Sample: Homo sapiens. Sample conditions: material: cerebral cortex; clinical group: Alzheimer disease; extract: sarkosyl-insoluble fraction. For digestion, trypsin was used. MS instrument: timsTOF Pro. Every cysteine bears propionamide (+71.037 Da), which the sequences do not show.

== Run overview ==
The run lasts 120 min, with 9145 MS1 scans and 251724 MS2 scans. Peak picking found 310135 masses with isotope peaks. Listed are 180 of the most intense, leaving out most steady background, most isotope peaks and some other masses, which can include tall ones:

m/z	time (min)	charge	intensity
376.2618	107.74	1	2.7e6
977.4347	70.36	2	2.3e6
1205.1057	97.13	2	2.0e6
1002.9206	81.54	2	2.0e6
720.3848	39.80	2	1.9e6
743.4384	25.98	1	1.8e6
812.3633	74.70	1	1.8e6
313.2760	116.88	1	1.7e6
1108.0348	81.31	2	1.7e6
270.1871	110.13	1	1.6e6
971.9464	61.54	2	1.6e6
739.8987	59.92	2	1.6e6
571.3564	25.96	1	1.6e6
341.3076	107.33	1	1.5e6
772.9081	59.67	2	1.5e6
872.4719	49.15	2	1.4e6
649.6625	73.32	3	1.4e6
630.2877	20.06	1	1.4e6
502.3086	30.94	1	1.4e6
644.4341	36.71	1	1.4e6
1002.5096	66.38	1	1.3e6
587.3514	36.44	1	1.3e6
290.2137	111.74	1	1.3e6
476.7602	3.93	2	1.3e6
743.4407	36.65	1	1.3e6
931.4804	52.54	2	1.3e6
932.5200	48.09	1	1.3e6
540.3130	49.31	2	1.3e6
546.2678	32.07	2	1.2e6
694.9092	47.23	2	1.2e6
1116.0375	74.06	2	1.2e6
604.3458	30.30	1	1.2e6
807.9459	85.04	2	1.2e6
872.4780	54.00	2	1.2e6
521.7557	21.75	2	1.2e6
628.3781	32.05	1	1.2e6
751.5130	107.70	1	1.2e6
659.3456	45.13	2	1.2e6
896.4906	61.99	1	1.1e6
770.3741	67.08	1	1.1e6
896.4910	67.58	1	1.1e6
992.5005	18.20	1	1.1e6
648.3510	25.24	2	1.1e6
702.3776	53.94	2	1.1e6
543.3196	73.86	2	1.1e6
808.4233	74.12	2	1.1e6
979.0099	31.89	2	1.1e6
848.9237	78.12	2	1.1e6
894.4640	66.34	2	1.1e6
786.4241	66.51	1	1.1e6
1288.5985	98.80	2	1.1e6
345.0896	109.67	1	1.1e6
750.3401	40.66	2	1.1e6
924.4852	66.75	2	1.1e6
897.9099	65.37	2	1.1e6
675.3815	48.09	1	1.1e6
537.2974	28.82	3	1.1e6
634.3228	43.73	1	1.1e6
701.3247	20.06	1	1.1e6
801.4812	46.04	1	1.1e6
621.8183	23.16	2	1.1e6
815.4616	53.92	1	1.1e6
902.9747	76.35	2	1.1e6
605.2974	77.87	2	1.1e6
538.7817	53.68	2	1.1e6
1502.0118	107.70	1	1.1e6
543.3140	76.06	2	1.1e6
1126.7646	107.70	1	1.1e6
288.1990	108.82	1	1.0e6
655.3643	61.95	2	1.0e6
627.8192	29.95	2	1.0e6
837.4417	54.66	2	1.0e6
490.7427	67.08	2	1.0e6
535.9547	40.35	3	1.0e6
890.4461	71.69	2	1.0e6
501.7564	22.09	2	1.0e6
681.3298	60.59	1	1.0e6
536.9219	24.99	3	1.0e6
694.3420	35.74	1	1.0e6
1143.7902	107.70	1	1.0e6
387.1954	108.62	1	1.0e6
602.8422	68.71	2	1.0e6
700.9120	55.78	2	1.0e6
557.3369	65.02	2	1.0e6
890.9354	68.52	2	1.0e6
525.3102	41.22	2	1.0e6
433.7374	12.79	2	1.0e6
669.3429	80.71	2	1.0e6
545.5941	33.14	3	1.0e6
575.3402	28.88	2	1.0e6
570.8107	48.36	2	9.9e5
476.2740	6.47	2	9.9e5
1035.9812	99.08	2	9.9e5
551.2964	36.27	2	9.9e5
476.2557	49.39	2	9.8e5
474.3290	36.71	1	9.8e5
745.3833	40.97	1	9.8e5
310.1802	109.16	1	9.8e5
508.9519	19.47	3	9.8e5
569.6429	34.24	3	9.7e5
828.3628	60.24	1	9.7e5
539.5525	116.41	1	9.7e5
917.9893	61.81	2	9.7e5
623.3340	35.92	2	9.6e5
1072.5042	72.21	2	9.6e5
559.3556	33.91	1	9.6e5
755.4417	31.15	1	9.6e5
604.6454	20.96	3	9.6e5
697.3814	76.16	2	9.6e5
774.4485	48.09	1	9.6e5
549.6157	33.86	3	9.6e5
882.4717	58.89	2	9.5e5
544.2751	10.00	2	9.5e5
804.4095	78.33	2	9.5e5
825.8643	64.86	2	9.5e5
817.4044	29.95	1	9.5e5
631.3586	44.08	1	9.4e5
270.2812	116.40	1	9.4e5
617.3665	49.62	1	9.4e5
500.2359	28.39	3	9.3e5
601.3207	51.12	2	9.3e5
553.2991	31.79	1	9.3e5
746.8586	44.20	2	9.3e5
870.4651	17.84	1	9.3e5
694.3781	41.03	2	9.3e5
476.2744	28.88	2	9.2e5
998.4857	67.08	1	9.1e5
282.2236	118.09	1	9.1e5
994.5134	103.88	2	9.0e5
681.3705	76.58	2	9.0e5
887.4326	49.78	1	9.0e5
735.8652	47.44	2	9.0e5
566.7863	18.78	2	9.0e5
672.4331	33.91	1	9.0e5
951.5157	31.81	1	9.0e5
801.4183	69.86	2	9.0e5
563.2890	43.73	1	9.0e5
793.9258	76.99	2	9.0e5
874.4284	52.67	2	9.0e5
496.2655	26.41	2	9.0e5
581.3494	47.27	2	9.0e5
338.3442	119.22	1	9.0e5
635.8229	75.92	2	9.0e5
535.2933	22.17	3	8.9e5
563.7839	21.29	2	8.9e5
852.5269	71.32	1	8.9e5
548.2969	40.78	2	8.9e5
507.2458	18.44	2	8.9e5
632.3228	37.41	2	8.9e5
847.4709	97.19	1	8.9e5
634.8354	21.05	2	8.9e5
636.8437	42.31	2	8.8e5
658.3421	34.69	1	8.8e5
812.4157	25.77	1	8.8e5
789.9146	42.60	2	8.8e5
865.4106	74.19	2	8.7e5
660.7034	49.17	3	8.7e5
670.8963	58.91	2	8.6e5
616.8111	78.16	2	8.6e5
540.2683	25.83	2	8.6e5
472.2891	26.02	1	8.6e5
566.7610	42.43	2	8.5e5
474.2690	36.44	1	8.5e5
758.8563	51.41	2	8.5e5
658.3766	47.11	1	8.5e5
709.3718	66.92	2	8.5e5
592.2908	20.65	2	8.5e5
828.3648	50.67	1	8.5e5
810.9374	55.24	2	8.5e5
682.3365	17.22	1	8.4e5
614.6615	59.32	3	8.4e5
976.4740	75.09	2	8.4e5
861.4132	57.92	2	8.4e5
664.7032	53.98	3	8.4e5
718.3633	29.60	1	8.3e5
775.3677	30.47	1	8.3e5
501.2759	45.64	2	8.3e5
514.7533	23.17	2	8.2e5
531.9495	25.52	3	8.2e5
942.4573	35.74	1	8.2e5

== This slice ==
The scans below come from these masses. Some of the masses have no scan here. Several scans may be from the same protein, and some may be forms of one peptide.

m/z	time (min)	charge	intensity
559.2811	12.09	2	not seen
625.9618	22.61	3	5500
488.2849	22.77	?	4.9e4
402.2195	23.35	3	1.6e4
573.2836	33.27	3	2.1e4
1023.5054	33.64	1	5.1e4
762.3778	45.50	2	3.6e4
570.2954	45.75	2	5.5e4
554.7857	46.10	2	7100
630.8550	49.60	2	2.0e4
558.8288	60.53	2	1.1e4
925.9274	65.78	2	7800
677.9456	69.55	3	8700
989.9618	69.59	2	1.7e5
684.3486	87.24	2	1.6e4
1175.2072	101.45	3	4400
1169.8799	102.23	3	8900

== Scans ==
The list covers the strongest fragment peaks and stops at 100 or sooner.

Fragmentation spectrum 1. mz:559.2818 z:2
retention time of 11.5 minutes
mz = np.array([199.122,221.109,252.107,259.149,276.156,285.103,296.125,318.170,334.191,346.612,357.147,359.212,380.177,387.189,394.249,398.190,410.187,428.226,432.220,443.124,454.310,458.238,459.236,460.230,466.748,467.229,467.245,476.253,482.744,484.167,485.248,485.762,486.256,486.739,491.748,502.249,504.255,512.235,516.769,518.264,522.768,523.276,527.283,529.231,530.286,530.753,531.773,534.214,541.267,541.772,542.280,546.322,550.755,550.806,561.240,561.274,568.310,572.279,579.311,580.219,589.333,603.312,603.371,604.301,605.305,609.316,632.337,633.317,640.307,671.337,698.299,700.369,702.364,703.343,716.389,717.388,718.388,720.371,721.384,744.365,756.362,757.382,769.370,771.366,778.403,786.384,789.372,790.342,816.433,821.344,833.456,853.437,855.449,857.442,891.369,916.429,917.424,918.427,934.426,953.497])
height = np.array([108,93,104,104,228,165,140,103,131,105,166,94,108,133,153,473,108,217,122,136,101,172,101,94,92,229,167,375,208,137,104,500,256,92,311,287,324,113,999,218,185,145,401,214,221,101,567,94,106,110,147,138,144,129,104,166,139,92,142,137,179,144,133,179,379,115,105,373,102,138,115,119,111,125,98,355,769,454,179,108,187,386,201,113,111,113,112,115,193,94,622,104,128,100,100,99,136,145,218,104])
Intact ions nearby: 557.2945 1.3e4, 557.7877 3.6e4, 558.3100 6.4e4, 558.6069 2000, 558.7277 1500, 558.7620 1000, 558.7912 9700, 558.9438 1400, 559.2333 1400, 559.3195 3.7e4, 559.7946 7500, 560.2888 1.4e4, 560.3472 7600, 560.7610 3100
Top candidate: M[Oxidation]HLMINNTK (99%)
Source protein: Dynamin-1 (DNM1, Q05193) (or a close relative)
Fragment ions:
285.103	b2
334.191	b3-CH4SO
380.177	b3-H2O
398.190	b3
458.238	y4-H2O
476.253	y4
485.762	y8^2+
527.283	precursor-CH4SO^2+
529.231	b4
550.755	precursor-NH3^2+
589.333	y5
702.364	y6-H2O
703.343	y6-NH3
720.371	y6
756.362	b6
816.433	y7-NH3
833.456	y7
953.497	y8-NH3

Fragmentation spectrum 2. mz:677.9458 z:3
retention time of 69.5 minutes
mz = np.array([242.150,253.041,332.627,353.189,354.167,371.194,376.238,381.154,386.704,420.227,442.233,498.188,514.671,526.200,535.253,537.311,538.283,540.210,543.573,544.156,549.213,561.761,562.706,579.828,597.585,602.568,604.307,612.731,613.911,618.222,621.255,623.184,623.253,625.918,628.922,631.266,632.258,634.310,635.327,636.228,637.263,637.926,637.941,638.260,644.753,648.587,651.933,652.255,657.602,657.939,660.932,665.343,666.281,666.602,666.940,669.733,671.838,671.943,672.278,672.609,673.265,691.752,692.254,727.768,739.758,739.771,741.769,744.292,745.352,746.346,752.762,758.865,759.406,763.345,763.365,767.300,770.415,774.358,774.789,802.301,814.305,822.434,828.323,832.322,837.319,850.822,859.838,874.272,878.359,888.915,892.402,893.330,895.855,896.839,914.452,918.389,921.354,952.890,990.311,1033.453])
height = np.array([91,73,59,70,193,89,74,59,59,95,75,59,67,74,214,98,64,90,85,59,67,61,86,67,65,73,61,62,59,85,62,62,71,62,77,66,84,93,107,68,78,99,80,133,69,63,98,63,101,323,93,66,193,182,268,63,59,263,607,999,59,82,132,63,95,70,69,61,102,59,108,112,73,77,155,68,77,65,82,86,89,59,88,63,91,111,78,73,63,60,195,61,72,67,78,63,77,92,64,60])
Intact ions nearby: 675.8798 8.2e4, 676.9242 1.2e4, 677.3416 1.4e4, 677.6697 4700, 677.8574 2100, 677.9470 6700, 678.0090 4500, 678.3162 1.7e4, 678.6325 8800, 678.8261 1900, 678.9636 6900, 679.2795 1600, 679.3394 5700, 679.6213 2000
Top candidate: QLELACETQEEVDSWK + an iron(III) ion in place of three protons (+52.911 Da) (site open) (90%)
Source protein: Dynamin-1 (DNM1, Q05193)
Fragment ions:
242.150	b2
353.189	b3-H2O
354.167	b3-NH3
371.194	b3
420.227	y3
535.253	y4
537.311	b5-H2O
538.283	b5-NH3
634.310	y5
671.943	precursor-H2O^3+
672.278	precursor-NH3^3+
672.609	precursor-NH3^3+ iso1
745.352	y6-H2O
746.346	y6-NH3
763.365	y6
774.789	y12^2+
892.402	y7
895.855	y14^2+

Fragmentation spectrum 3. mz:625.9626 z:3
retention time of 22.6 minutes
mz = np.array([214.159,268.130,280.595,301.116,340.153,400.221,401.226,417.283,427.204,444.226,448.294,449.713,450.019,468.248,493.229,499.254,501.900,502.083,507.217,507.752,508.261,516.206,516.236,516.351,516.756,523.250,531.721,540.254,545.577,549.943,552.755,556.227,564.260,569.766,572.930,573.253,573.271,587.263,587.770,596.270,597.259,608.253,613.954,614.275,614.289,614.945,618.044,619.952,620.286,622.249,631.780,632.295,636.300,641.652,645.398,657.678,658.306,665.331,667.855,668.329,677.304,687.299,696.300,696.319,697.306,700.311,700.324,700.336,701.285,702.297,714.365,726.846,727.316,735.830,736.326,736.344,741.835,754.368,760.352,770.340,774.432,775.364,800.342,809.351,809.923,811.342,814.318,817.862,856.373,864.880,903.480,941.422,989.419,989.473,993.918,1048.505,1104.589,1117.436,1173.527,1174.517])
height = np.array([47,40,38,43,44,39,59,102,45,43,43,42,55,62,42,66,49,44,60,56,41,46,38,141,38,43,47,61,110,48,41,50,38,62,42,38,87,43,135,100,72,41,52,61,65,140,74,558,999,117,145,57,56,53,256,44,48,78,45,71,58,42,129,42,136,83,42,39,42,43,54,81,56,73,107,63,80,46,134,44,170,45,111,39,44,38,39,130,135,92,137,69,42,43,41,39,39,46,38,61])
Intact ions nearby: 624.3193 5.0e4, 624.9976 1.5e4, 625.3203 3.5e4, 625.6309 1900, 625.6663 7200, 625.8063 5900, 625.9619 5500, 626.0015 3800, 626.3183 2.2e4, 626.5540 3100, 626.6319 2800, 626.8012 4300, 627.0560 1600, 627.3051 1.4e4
Top candidate: QLDKEASYYRDECGK (99%)
Source protein: ERC protein 2 (ERC2, O15083)
Fragment ions:
340.153	b3-NH3
468.248	b4-NH3
507.217	y4
545.577	y13^3+
587.263	y9-H2O^2+
596.270	y9^2+
619.952	precursor-H2O^3+
620.286	precursor-NH3^3+
622.249	y5
631.780	y10^2+
668.329	b6-NH3
687.299	y11-H2O^2+
696.300	y11^2+
754.368	b7-H2O
760.352	y12^2+
809.351	y13-NH3^2+
817.862	y13^2+
856.373	b14-H2O^2+
941.422	y7

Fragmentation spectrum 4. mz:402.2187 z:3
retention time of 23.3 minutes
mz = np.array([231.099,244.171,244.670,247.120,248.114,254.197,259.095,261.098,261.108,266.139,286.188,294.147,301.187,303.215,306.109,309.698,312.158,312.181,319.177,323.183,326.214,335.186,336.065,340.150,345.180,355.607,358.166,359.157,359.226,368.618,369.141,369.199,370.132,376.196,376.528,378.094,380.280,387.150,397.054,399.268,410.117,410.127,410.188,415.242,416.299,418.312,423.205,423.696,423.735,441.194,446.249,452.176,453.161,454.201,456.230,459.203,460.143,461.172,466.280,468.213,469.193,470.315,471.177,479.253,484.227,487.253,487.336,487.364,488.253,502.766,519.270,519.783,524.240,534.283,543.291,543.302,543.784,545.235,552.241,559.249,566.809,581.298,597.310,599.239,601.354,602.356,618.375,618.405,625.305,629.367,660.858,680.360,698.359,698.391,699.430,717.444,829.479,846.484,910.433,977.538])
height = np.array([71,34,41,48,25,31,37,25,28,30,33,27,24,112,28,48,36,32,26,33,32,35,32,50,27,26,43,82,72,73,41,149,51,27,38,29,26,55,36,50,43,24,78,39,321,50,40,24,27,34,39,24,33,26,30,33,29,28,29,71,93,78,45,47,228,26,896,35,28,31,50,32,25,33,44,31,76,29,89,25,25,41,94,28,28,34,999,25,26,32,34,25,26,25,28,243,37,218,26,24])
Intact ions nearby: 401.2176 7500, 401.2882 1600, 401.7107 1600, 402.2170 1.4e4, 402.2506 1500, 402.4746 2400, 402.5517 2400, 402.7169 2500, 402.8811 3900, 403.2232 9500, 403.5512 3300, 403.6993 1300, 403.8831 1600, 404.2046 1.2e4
Top candidate: TQEEVMALKR (95%)
Source protein: ERC protein 2 (ERC2, O15083)
Fragment ions:
231.099	internal-EE-CO
244.171	y4^2+
259.095	internal-EE
286.188	y2-NH3
303.215	y2
359.157	b3
359.226	y6^2+
369.141	internal-QEE-H2O
387.150	internal-QEE
399.268	y3-NH3
416.299	y3
470.315	y4-NH3
471.177	b4-NH3
487.336	y4
543.291	y9-H2O^2+
543.784	y9-NH3^2+
601.354	y5-NH3
618.375	y5
717.444	y6
846.484	y7

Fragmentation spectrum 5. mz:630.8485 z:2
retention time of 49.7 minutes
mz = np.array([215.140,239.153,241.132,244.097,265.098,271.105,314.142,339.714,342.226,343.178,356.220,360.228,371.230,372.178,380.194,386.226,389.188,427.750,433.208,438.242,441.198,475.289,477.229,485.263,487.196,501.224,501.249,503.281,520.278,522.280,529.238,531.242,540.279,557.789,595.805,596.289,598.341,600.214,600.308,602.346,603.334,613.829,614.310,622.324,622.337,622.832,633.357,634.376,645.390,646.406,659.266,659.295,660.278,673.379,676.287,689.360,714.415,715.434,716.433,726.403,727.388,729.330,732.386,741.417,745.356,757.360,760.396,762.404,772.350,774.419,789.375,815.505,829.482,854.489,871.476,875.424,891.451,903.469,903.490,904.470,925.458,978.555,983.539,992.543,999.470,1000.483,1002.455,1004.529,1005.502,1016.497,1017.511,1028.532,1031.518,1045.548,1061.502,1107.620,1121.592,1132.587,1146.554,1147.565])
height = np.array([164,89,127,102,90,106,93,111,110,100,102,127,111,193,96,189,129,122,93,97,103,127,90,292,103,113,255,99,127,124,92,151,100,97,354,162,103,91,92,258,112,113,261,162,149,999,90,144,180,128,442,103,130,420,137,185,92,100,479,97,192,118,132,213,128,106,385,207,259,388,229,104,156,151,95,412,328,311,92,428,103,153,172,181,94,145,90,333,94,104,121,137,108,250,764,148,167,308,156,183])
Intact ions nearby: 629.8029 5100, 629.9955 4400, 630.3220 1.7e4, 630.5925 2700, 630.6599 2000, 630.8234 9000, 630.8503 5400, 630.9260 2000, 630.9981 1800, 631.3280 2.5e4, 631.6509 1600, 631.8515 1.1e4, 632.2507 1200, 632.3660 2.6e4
Top candidate: KQLEEILEMK (90%)
Source protein: ERC protein 2 (ERC2, O15083)
Fragment ions:
239.153	b2-H2O
389.188	y3-H2O
427.750	b7^2+
520.278	y4
557.789	b9^2+
622.337	precursor-NH3^2+
633.357	y5
741.417	b6
762.404	y6
854.489	b7
891.451	y7
983.539	b8
1004.529	y8
1132.587	y9

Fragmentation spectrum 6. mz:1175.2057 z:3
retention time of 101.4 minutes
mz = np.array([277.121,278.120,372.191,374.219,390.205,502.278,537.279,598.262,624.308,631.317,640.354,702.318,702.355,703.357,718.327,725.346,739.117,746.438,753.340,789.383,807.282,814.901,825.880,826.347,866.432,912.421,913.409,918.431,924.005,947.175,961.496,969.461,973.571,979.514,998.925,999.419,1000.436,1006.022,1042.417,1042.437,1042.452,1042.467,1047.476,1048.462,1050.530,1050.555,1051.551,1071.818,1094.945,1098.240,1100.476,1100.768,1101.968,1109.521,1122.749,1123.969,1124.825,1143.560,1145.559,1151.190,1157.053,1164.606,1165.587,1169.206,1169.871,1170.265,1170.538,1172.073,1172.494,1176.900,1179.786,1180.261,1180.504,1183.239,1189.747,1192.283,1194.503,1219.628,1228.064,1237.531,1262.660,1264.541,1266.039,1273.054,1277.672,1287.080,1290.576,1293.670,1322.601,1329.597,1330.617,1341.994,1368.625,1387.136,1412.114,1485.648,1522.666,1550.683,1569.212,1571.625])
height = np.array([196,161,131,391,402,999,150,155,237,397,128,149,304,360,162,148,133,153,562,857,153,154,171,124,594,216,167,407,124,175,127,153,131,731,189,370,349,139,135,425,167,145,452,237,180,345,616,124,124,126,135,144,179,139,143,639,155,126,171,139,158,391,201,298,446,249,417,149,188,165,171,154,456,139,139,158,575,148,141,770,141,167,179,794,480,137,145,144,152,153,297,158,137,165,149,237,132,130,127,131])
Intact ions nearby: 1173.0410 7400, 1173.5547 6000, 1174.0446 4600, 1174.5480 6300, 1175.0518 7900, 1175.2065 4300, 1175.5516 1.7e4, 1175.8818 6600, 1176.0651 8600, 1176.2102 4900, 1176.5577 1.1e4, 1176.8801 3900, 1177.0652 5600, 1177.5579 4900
Top candidate: EFIFSELLANLYSCGDQNTLM[Oxidation]EESAEQAQR (99%)
Source protein: Dynamin-1 (DNM1, Q05193)
Fragment ions:
277.121	b2
372.191	b3-H2O
374.219	y3
390.205	b3
502.278	y4
537.279	b4
624.308	b5
631.317	y5
702.355	y6
753.340	b6
789.383	y7
825.880	y14^2+
866.432	b7
918.431	y8
961.496	b8-H2O
979.514	b8
998.925	y17^2+
999.419	y17^2+ iso1
1042.437	y18^2+
1047.476	y9
1050.555	b9
1123.969	y19^2+
1164.606	b10
1169.206	precursor-H2O^3+
1180.504	y20^2+
1194.503	y10
1237.531	y21^2+
1264.541	y22-NH3^2+
1273.054	y22^2+
1277.672	b11
1290.576	y11-NH3
1329.597	y23^2+
1485.648	y26-NH3^2+
1522.666	y13

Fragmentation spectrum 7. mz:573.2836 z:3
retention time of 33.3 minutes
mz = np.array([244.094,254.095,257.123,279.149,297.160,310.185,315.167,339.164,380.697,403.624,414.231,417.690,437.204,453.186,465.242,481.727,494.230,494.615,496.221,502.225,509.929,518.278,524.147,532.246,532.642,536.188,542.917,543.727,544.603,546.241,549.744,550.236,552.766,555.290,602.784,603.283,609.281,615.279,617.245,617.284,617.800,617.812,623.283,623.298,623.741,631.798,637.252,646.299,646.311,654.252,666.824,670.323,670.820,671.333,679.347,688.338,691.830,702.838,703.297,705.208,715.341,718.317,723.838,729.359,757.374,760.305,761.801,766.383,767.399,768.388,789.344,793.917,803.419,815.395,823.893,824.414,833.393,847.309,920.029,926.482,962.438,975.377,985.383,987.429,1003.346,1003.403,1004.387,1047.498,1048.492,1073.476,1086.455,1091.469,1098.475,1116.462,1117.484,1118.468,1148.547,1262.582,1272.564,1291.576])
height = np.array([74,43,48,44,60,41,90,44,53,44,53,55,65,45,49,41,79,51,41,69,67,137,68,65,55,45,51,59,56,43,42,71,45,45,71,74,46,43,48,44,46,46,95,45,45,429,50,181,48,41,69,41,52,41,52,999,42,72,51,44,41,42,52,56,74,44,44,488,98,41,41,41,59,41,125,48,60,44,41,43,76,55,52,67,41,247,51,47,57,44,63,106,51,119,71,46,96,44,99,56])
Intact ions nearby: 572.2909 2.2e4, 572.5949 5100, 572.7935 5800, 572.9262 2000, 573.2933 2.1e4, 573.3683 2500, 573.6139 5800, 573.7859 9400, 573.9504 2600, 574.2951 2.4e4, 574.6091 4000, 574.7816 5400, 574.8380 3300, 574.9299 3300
Top candidate: AN[Deamidated]GVLNTEDREEEIK (99%)
Source protein: ERC protein 2 (ERC2, O15083)
Fragment ions:
244.094	b3
315.167	y5-H2O^2+
502.225	internal-TEDR
518.278	y4
623.283	y10-NH3^2+
631.798	y10^2+
671.333	b7
688.338	y11^2+
729.359	y12-NH3^2+
757.374	y13-H2O^2+
766.383	y13^2+
803.419	y6
815.395	y14-NH3^2+
823.893	y14^2+
1047.498	y8
1048.492	y8 iso1
1148.547	y9
1262.582	y10

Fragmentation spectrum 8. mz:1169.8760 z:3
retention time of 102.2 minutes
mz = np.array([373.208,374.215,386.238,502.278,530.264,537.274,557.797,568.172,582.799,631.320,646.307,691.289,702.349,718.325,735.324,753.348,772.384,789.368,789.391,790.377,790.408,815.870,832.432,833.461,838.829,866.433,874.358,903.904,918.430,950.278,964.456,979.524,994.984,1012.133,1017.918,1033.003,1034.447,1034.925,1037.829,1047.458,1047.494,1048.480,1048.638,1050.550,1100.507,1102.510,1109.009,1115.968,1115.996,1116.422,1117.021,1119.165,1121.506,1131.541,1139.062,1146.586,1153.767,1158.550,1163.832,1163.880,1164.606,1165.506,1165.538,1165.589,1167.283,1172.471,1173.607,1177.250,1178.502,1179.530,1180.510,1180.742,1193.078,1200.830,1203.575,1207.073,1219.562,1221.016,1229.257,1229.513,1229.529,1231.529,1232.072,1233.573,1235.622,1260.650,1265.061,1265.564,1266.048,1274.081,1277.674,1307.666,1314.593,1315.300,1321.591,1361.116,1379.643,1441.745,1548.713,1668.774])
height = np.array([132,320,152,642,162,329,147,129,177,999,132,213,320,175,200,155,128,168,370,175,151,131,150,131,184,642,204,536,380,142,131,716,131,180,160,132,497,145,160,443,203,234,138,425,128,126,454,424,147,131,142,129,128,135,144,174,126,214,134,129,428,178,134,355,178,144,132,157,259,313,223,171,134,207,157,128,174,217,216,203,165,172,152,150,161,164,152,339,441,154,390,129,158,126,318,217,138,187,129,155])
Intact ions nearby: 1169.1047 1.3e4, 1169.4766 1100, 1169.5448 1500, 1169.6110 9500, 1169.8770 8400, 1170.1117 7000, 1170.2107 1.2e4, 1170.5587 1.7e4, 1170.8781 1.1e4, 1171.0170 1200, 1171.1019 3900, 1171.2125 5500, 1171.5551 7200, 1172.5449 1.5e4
Compared with scan 6, this peptide measures about 15.99 Da lighter. Shared peaks include scan 6's b11, y3, y4, y5, y6, y7, y8 and y9. Shifted by that mass, divided by the ion's charge: scan 6's y10 to 1178.502, y18^2+ to 1034.447, y19^2+ to 1115.968, y21^2+ to 1229.529, y22^2+ to 1265.061.
Top candidate: EFIFSELLANLYSCGDQNTLMEESAEQAQR (99%)
Source protein: Dynamin-1 (DNM1, Q05193)
Fragment ions:
374.215	y3
502.278	y4
537.274	b4
631.320	y5
646.307	y11^2+
702.349	y6
735.324	b6-H2O
753.348	b6
789.391	y7
866.433	b7
903.904	y16^2+
918.430	y8
979.524	b8
1034.447	y18^2+
1047.458	y9
1050.550	b9
1115.968	y19^2+
1146.586	b10-H2O
1163.880	precursor-H2O^3+
1164.606	b10
1178.502	y10
1221.016	y21-NH3^2+
1229.529	y21^2+
1260.650	b11-NH3
1265.061	y22^2+
1265.564	y22^2+ iso1
1277.674	b11
1321.591	y23^2+

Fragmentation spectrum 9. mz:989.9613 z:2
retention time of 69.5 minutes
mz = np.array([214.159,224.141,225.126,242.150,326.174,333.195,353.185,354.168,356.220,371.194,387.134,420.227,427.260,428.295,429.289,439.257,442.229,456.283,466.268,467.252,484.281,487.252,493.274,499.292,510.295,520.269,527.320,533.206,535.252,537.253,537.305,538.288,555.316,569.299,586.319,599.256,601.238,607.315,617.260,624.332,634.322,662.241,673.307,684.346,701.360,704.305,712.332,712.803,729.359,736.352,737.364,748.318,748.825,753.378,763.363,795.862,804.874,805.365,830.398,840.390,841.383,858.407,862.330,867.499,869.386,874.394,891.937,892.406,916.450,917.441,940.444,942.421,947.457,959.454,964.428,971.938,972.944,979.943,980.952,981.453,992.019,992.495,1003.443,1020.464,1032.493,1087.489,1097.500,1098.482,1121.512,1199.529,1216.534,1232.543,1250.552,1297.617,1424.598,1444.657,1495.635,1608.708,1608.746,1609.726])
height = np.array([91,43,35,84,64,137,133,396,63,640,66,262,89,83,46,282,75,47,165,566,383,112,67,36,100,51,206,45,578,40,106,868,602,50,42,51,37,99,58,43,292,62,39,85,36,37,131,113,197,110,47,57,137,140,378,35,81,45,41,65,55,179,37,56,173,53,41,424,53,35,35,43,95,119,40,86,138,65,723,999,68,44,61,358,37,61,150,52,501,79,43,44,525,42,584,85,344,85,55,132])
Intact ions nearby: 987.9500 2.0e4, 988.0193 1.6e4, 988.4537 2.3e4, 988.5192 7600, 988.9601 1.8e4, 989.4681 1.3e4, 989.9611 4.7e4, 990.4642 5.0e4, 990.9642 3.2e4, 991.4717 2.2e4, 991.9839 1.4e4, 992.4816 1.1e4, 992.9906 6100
Relative to scan 2, the neutral mass is about 52.91 Da lighter. Recurring here: that scan's b2, b3, y3, y4, y5, y6 and y7. Shifted by that mass, divided by the ion's charge: that scan's y12^2+ to 748.318, y14^2+ to 869.386.
Top candidate: QLELACETQEEVDSWK (99%)
Source protein: Dynamin-1 (DNM1, Q05193)
Fragment ions:
214.159	a2
224.141	b2-H2O
225.126	b2-NH3
242.150	b2
333.195	y2
353.185	b3-H2O
354.168	b3-NH3
356.220	internal-LEL
371.194	b3
420.227	y3
456.283	a4
466.268	b4-H2O
467.252	b4-NH3
484.281	b4
527.320	a5
533.206	internal-CETQ
535.252	y4
537.305	b5-H2O
538.288	b5-NH3
555.316	b5
617.260	y10-NH3^2+
634.322	y5
712.332	b6-NH3
712.803	y11^2+
729.359	b6
748.318	y12^2+
763.363	y6
795.862	y13-H2O^2+
804.874	y13^2+
840.390	b7-H2O
841.383	b7-NH3
858.407	b7
869.386	y14^2+
874.394	y7-H2O
892.406	y7
942.421	b8-NH3
959.454	b8
980.952	precursor-H2O^2+
981.453	precursor-NH3^2+
1003.443	y8-NH3
1020.464	y8
1121.512	y9
1199.529	b10-NH3
1216.534	b10
1232.543	y10-H2O
1250.552	y10
1424.598	y11
1444.657	b12
1495.635	y12
1608.708	y13
1609.726	y13 iso1

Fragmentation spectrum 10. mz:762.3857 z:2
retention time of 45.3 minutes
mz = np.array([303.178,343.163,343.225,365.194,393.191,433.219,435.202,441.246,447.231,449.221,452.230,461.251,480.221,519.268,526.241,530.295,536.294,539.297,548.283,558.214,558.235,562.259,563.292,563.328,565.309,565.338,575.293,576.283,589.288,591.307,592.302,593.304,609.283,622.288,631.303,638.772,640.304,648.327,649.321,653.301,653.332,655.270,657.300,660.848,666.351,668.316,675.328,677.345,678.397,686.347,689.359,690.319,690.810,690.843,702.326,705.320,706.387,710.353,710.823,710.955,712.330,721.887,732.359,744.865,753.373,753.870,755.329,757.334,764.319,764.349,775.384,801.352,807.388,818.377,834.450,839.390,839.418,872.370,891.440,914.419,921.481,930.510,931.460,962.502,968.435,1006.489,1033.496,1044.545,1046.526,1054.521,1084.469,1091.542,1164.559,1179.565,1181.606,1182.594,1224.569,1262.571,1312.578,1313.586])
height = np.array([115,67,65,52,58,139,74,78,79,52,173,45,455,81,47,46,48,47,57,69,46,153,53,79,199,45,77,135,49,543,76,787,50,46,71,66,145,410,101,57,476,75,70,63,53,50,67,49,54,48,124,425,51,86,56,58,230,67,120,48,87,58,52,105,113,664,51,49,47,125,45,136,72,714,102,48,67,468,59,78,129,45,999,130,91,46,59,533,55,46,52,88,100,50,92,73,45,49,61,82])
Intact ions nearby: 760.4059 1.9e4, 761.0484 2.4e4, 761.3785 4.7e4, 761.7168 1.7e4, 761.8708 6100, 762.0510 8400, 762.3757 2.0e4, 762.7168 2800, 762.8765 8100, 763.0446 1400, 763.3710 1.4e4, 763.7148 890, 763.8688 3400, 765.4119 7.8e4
Top candidate: DLNHLLQQESGNR (99%)
Source protein: ERC protein 2 (ERC2, O15083)
Fragment ions:
343.163	b3
365.194	internal-LNH
433.219	y4
480.221	b4
562.259	y5
565.309	a5
575.293	b5-H2O
576.283	b5-NH3
591.307	y10^2+
593.304	b5
648.327	y11^2+
675.328	b12^2+
678.397	a6
689.359	b6-NH3
690.319	y6
706.387	b6
753.373	precursor-H2O^2+
753.870	precursor-NH3^2+
801.352	y7-NH3
818.377	y7
834.450	b7
931.460	y8
962.502	b8
1044.545	y9
1091.542	b9
1181.606	y10

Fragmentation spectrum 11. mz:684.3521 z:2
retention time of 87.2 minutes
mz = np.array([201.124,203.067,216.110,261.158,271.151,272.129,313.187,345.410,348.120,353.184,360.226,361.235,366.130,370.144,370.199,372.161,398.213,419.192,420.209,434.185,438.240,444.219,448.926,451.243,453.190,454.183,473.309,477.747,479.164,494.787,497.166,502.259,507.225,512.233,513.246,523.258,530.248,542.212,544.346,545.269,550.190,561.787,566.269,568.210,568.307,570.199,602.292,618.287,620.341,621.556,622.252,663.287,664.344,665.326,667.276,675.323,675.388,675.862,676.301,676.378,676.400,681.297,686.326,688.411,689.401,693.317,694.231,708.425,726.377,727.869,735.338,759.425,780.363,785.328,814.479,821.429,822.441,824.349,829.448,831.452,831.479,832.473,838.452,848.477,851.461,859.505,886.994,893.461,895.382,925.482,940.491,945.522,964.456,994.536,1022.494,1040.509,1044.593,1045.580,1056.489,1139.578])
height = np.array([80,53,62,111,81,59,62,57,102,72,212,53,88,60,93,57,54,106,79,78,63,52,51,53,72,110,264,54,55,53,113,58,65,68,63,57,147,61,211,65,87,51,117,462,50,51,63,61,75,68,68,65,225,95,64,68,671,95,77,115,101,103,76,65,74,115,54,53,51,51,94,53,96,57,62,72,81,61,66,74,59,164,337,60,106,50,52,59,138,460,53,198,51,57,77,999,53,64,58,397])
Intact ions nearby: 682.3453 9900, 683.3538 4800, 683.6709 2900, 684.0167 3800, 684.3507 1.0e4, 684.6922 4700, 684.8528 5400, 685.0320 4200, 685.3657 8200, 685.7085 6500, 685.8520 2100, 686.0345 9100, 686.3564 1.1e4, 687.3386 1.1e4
Top candidate: N[Deamidated]LVDSYMAIVNK (98%)
Source protein: Dynamin-1 (DNM1, Q05193) (or a close relative)
Fragment ions:
201.124	a2
203.067	internal-DS
261.158	y2
348.120	internal-DSY-H2O
360.226	y3
366.130	internal-DSY
473.309	y4
512.233	b5-H2O
530.248	b5
544.346	y5
561.787	y10-NH3^2+
675.388	y6
693.317	b6
821.429	y7-NH3
824.349	b7
838.452	y7
895.382	b8
925.482	y8
1022.494	y9-H2O
1040.509	y9
1139.578	y10

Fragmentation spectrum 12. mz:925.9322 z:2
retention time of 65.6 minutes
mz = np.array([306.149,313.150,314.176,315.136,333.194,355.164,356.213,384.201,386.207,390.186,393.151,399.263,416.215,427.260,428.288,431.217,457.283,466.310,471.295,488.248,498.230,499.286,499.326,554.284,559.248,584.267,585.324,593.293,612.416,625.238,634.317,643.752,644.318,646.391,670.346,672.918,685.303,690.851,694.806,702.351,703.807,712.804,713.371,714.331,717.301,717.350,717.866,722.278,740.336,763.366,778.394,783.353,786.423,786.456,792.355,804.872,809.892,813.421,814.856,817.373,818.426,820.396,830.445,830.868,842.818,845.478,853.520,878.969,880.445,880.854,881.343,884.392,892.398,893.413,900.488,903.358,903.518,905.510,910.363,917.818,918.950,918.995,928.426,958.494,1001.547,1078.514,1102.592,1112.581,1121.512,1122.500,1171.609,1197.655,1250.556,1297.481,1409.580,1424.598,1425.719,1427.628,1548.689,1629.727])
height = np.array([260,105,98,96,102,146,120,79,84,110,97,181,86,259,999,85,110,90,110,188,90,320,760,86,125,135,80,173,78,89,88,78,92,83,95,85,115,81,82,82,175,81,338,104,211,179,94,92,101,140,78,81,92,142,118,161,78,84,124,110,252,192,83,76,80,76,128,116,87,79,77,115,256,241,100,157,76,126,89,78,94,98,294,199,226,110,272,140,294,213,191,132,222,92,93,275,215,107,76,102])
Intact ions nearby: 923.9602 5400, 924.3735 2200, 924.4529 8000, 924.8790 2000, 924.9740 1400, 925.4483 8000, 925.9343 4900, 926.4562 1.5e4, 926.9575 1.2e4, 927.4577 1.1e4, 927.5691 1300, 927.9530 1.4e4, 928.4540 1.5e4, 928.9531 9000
Relative to scan 9, the neutral mass is about 128.06 Da lighter. Shared peaks include that scan's y5, y6, y7, y9, y10, y11, y11^2+ and y13^2+. Shifted by that mass: that scan's b4 to 356.213 (b3 here), b5 to 427.260 (b4 here).
Top candidate: LELACETQEEVDSWK (90%)
Source protein: Dynamin-1 (DNM1, Q05193)
Fragment ions:
333.194	y2
356.213	b3
399.263	a4
427.260	b4
634.317	y5
703.807	y11-H2O^2+
712.804	y11^2+
763.366	y6
804.872	y13^2+
892.398	y7
1121.512	y9
1250.556	y10
1424.598	y11

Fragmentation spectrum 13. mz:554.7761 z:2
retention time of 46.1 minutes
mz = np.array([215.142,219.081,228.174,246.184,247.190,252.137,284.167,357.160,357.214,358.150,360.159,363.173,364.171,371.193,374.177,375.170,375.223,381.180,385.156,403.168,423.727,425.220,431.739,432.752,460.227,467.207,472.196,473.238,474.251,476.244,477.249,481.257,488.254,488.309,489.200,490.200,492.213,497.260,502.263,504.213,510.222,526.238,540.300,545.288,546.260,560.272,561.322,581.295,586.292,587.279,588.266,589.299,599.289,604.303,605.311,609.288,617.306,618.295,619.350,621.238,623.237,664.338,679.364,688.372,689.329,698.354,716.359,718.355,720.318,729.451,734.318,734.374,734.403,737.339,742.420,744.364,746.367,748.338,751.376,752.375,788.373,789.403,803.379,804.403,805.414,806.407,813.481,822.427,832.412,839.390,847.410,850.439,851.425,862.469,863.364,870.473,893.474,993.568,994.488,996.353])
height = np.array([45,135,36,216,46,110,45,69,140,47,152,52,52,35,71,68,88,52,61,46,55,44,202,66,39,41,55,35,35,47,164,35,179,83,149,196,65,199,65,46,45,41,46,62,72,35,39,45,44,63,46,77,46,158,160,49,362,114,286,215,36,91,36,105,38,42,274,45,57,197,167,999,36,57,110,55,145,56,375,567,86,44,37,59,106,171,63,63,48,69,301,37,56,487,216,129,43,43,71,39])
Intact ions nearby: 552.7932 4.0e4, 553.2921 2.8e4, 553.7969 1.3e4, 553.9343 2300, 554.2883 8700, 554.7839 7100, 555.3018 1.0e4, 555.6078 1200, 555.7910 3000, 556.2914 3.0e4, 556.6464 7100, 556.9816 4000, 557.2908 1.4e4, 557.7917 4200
Top candidate: DMKDMLEVK (99%)
Source protein: ERC protein 2 (ERC2, O15083)
Fragment ions:
219.081	a2
246.184	y2
357.160	b3-H2O
357.214	y3-H2O
360.159	internal-DML
374.177	internal-MLE
375.170	b3
375.223	y3
431.739	y7^2+
488.254	y8-H2O^2+
488.309	y4
489.200	internal-DMLE
490.200	b4
497.260	y8^2+
546.260	precursor-NH3^2+
619.350	y5
621.238	b5
716.359	y6-H2O
734.318	b6
734.374	y6
862.469	y7
863.364	b7

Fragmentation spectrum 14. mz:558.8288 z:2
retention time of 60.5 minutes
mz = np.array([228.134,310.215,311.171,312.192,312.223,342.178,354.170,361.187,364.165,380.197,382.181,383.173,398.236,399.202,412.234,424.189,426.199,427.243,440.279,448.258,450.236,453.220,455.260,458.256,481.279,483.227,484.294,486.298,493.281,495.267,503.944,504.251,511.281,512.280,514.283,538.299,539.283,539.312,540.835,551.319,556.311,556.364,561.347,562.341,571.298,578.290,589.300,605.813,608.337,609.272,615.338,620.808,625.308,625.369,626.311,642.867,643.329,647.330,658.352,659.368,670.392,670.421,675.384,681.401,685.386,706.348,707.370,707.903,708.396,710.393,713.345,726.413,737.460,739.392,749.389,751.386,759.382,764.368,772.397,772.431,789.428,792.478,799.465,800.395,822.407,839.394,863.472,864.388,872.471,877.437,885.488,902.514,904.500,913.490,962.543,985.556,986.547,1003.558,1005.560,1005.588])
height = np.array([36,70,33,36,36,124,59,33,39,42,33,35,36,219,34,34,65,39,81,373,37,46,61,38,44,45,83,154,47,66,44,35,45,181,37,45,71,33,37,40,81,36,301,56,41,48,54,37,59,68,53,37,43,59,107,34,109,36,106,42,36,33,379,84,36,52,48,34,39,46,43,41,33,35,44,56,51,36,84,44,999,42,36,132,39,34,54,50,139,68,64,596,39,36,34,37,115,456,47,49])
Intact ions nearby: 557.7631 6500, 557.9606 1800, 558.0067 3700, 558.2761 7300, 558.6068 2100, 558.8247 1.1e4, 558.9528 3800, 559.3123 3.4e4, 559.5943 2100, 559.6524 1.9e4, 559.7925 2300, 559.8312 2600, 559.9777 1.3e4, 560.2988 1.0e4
Top candidate: LTINNIGIMK (99%)
Source protein: Dynamin-1 (DNM1, Q05193)
Fragment ions:
228.134	internal-IN
310.215	b3-H2O
342.178	internal-INN
399.202	internal-NNIG
448.258	y4
455.260	internal-INNI
493.281	y9-H2O^2+
538.299	b5-H2O
539.283	b5-NH3
556.311	b5
561.347	y5
658.352	y6-NH3
675.384	y6
708.396	b7-H2O
726.413	b7
772.397	y7-NH3
789.428	y7
885.488	y8-NH3
902.514	y8
985.556	y9-H2O
1003.558	y9

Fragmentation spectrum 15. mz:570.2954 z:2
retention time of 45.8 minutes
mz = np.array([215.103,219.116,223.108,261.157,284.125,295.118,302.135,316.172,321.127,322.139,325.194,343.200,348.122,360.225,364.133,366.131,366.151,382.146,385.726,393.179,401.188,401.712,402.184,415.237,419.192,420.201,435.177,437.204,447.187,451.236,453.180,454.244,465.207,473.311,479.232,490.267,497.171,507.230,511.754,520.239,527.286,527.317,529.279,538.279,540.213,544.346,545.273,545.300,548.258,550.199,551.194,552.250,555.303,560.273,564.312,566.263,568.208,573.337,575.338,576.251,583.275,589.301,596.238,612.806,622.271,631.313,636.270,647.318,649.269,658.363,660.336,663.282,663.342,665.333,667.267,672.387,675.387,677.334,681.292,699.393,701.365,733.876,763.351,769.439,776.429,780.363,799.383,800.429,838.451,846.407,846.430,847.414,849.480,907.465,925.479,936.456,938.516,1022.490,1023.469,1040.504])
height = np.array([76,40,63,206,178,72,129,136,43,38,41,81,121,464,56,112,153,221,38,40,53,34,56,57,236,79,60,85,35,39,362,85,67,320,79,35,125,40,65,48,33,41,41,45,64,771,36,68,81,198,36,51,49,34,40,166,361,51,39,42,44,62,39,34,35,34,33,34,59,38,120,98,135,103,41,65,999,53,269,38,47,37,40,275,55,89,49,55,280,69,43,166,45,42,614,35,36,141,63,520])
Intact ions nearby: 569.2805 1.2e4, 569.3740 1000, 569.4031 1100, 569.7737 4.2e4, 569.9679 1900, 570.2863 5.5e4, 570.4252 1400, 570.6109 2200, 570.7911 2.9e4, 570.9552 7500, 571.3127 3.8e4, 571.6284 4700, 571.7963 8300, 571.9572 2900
Relative to scan 11, this peptide measures about 228.11 Da lighter. The peaks in common include that scan's y2, y3, y4, y5, y6, y7, y8 and y9. Shifted by that mass: that scan's b5 to 302.135 (b3 here), b7 to 596.238 (b5 here), b8 to 667.267 (b6 here).
Top candidate: VDSYMAIVNK (99%)
Source protein: Dynamin-1 (DNM1, Q05193) (or a close relative)
Fragment ions:
215.103	b2
261.157	y2
284.125	b3-H2O
302.135	b3
316.172	internal-MAI
343.200	y3-NH3
348.122	internal-DSY-H2O
360.225	y3
364.133	internal-SYM-H2O
366.131	internal-DSY
366.151	internal-YMA
382.146	internal-SYM
415.237	internal-MAIV
447.187	b4-H2O
453.180	internal-SYMA
454.244	y8-H2O^2+
473.311	y4
479.232	internal-YMAI
497.171	internal-DSYM
511.754	y9-H2O^2+
527.317	y5-NH3
544.346	y5
596.238	b5
649.269	b6-H2O
658.363	y6-NH3
667.267	b6
675.387	y6
780.363	b7
838.451	y7
907.465	y8-H2O
925.479	y8
1022.490	y9-H2O
1023.469	y9-NH3
1040.504	y9

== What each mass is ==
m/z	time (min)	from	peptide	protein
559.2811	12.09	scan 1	M[Oxidation]HLMINNTK	DNM1 (or a close relative)
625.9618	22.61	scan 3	QLDKEASYYRDECGK	ERC2
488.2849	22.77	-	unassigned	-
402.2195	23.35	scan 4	TQEEVMALKR	ERC2
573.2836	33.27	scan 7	AN[Deamidated]GVLNTEDREEEIK	ERC2
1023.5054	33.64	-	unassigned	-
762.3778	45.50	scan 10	DLNHLLQQESGNR	ERC2
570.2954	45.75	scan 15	VDSYMAIVNK	DNM1 (or a close relative)
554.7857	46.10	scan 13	DMKDMLEVK	ERC2
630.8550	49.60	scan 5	KQLEEILEMK	ERC2
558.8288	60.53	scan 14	LTINNIGIMK	DNM1
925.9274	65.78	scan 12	LELACETQEEVDSWK	DNM1
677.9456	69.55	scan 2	QLELACETQEEVDSWK and an iron(III) ion in place of three protons (+52.911 Da), position not fixed by the fragments	DNM1
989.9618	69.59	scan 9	QLELACETQEEVDSWK	DNM1
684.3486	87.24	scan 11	N[Deamidated]LVDSYMAIVNK	DNM1 (or a close relative)
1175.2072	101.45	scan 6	EFIFSELLANLYSCGDQNTLM[Oxidation]EESAEQAQR	DNM1
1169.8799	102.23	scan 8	EFIFSELLANLYSCGDQNTLMEESAEQAQR	DNM1

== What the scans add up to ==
- Scans 1, 2, 6, 8, 9, 11, 12, 14 and 15: 7 peptides of Dynamin-1 (DNM1, Q05193). These scans cover residues 526-535, 602-617, 664-675 and 686-724 of its 864 residues. 3 of the peptides could also come from a close relative.
- Scans 3, 4, 5, 7, 10 and 13: 6 peptides of ERC protein 2 (ERC2, O15083). These scans cover residues 237-249, 406-420, 529-537, 707-721, 846-855 and 883-892 of its 957 residues.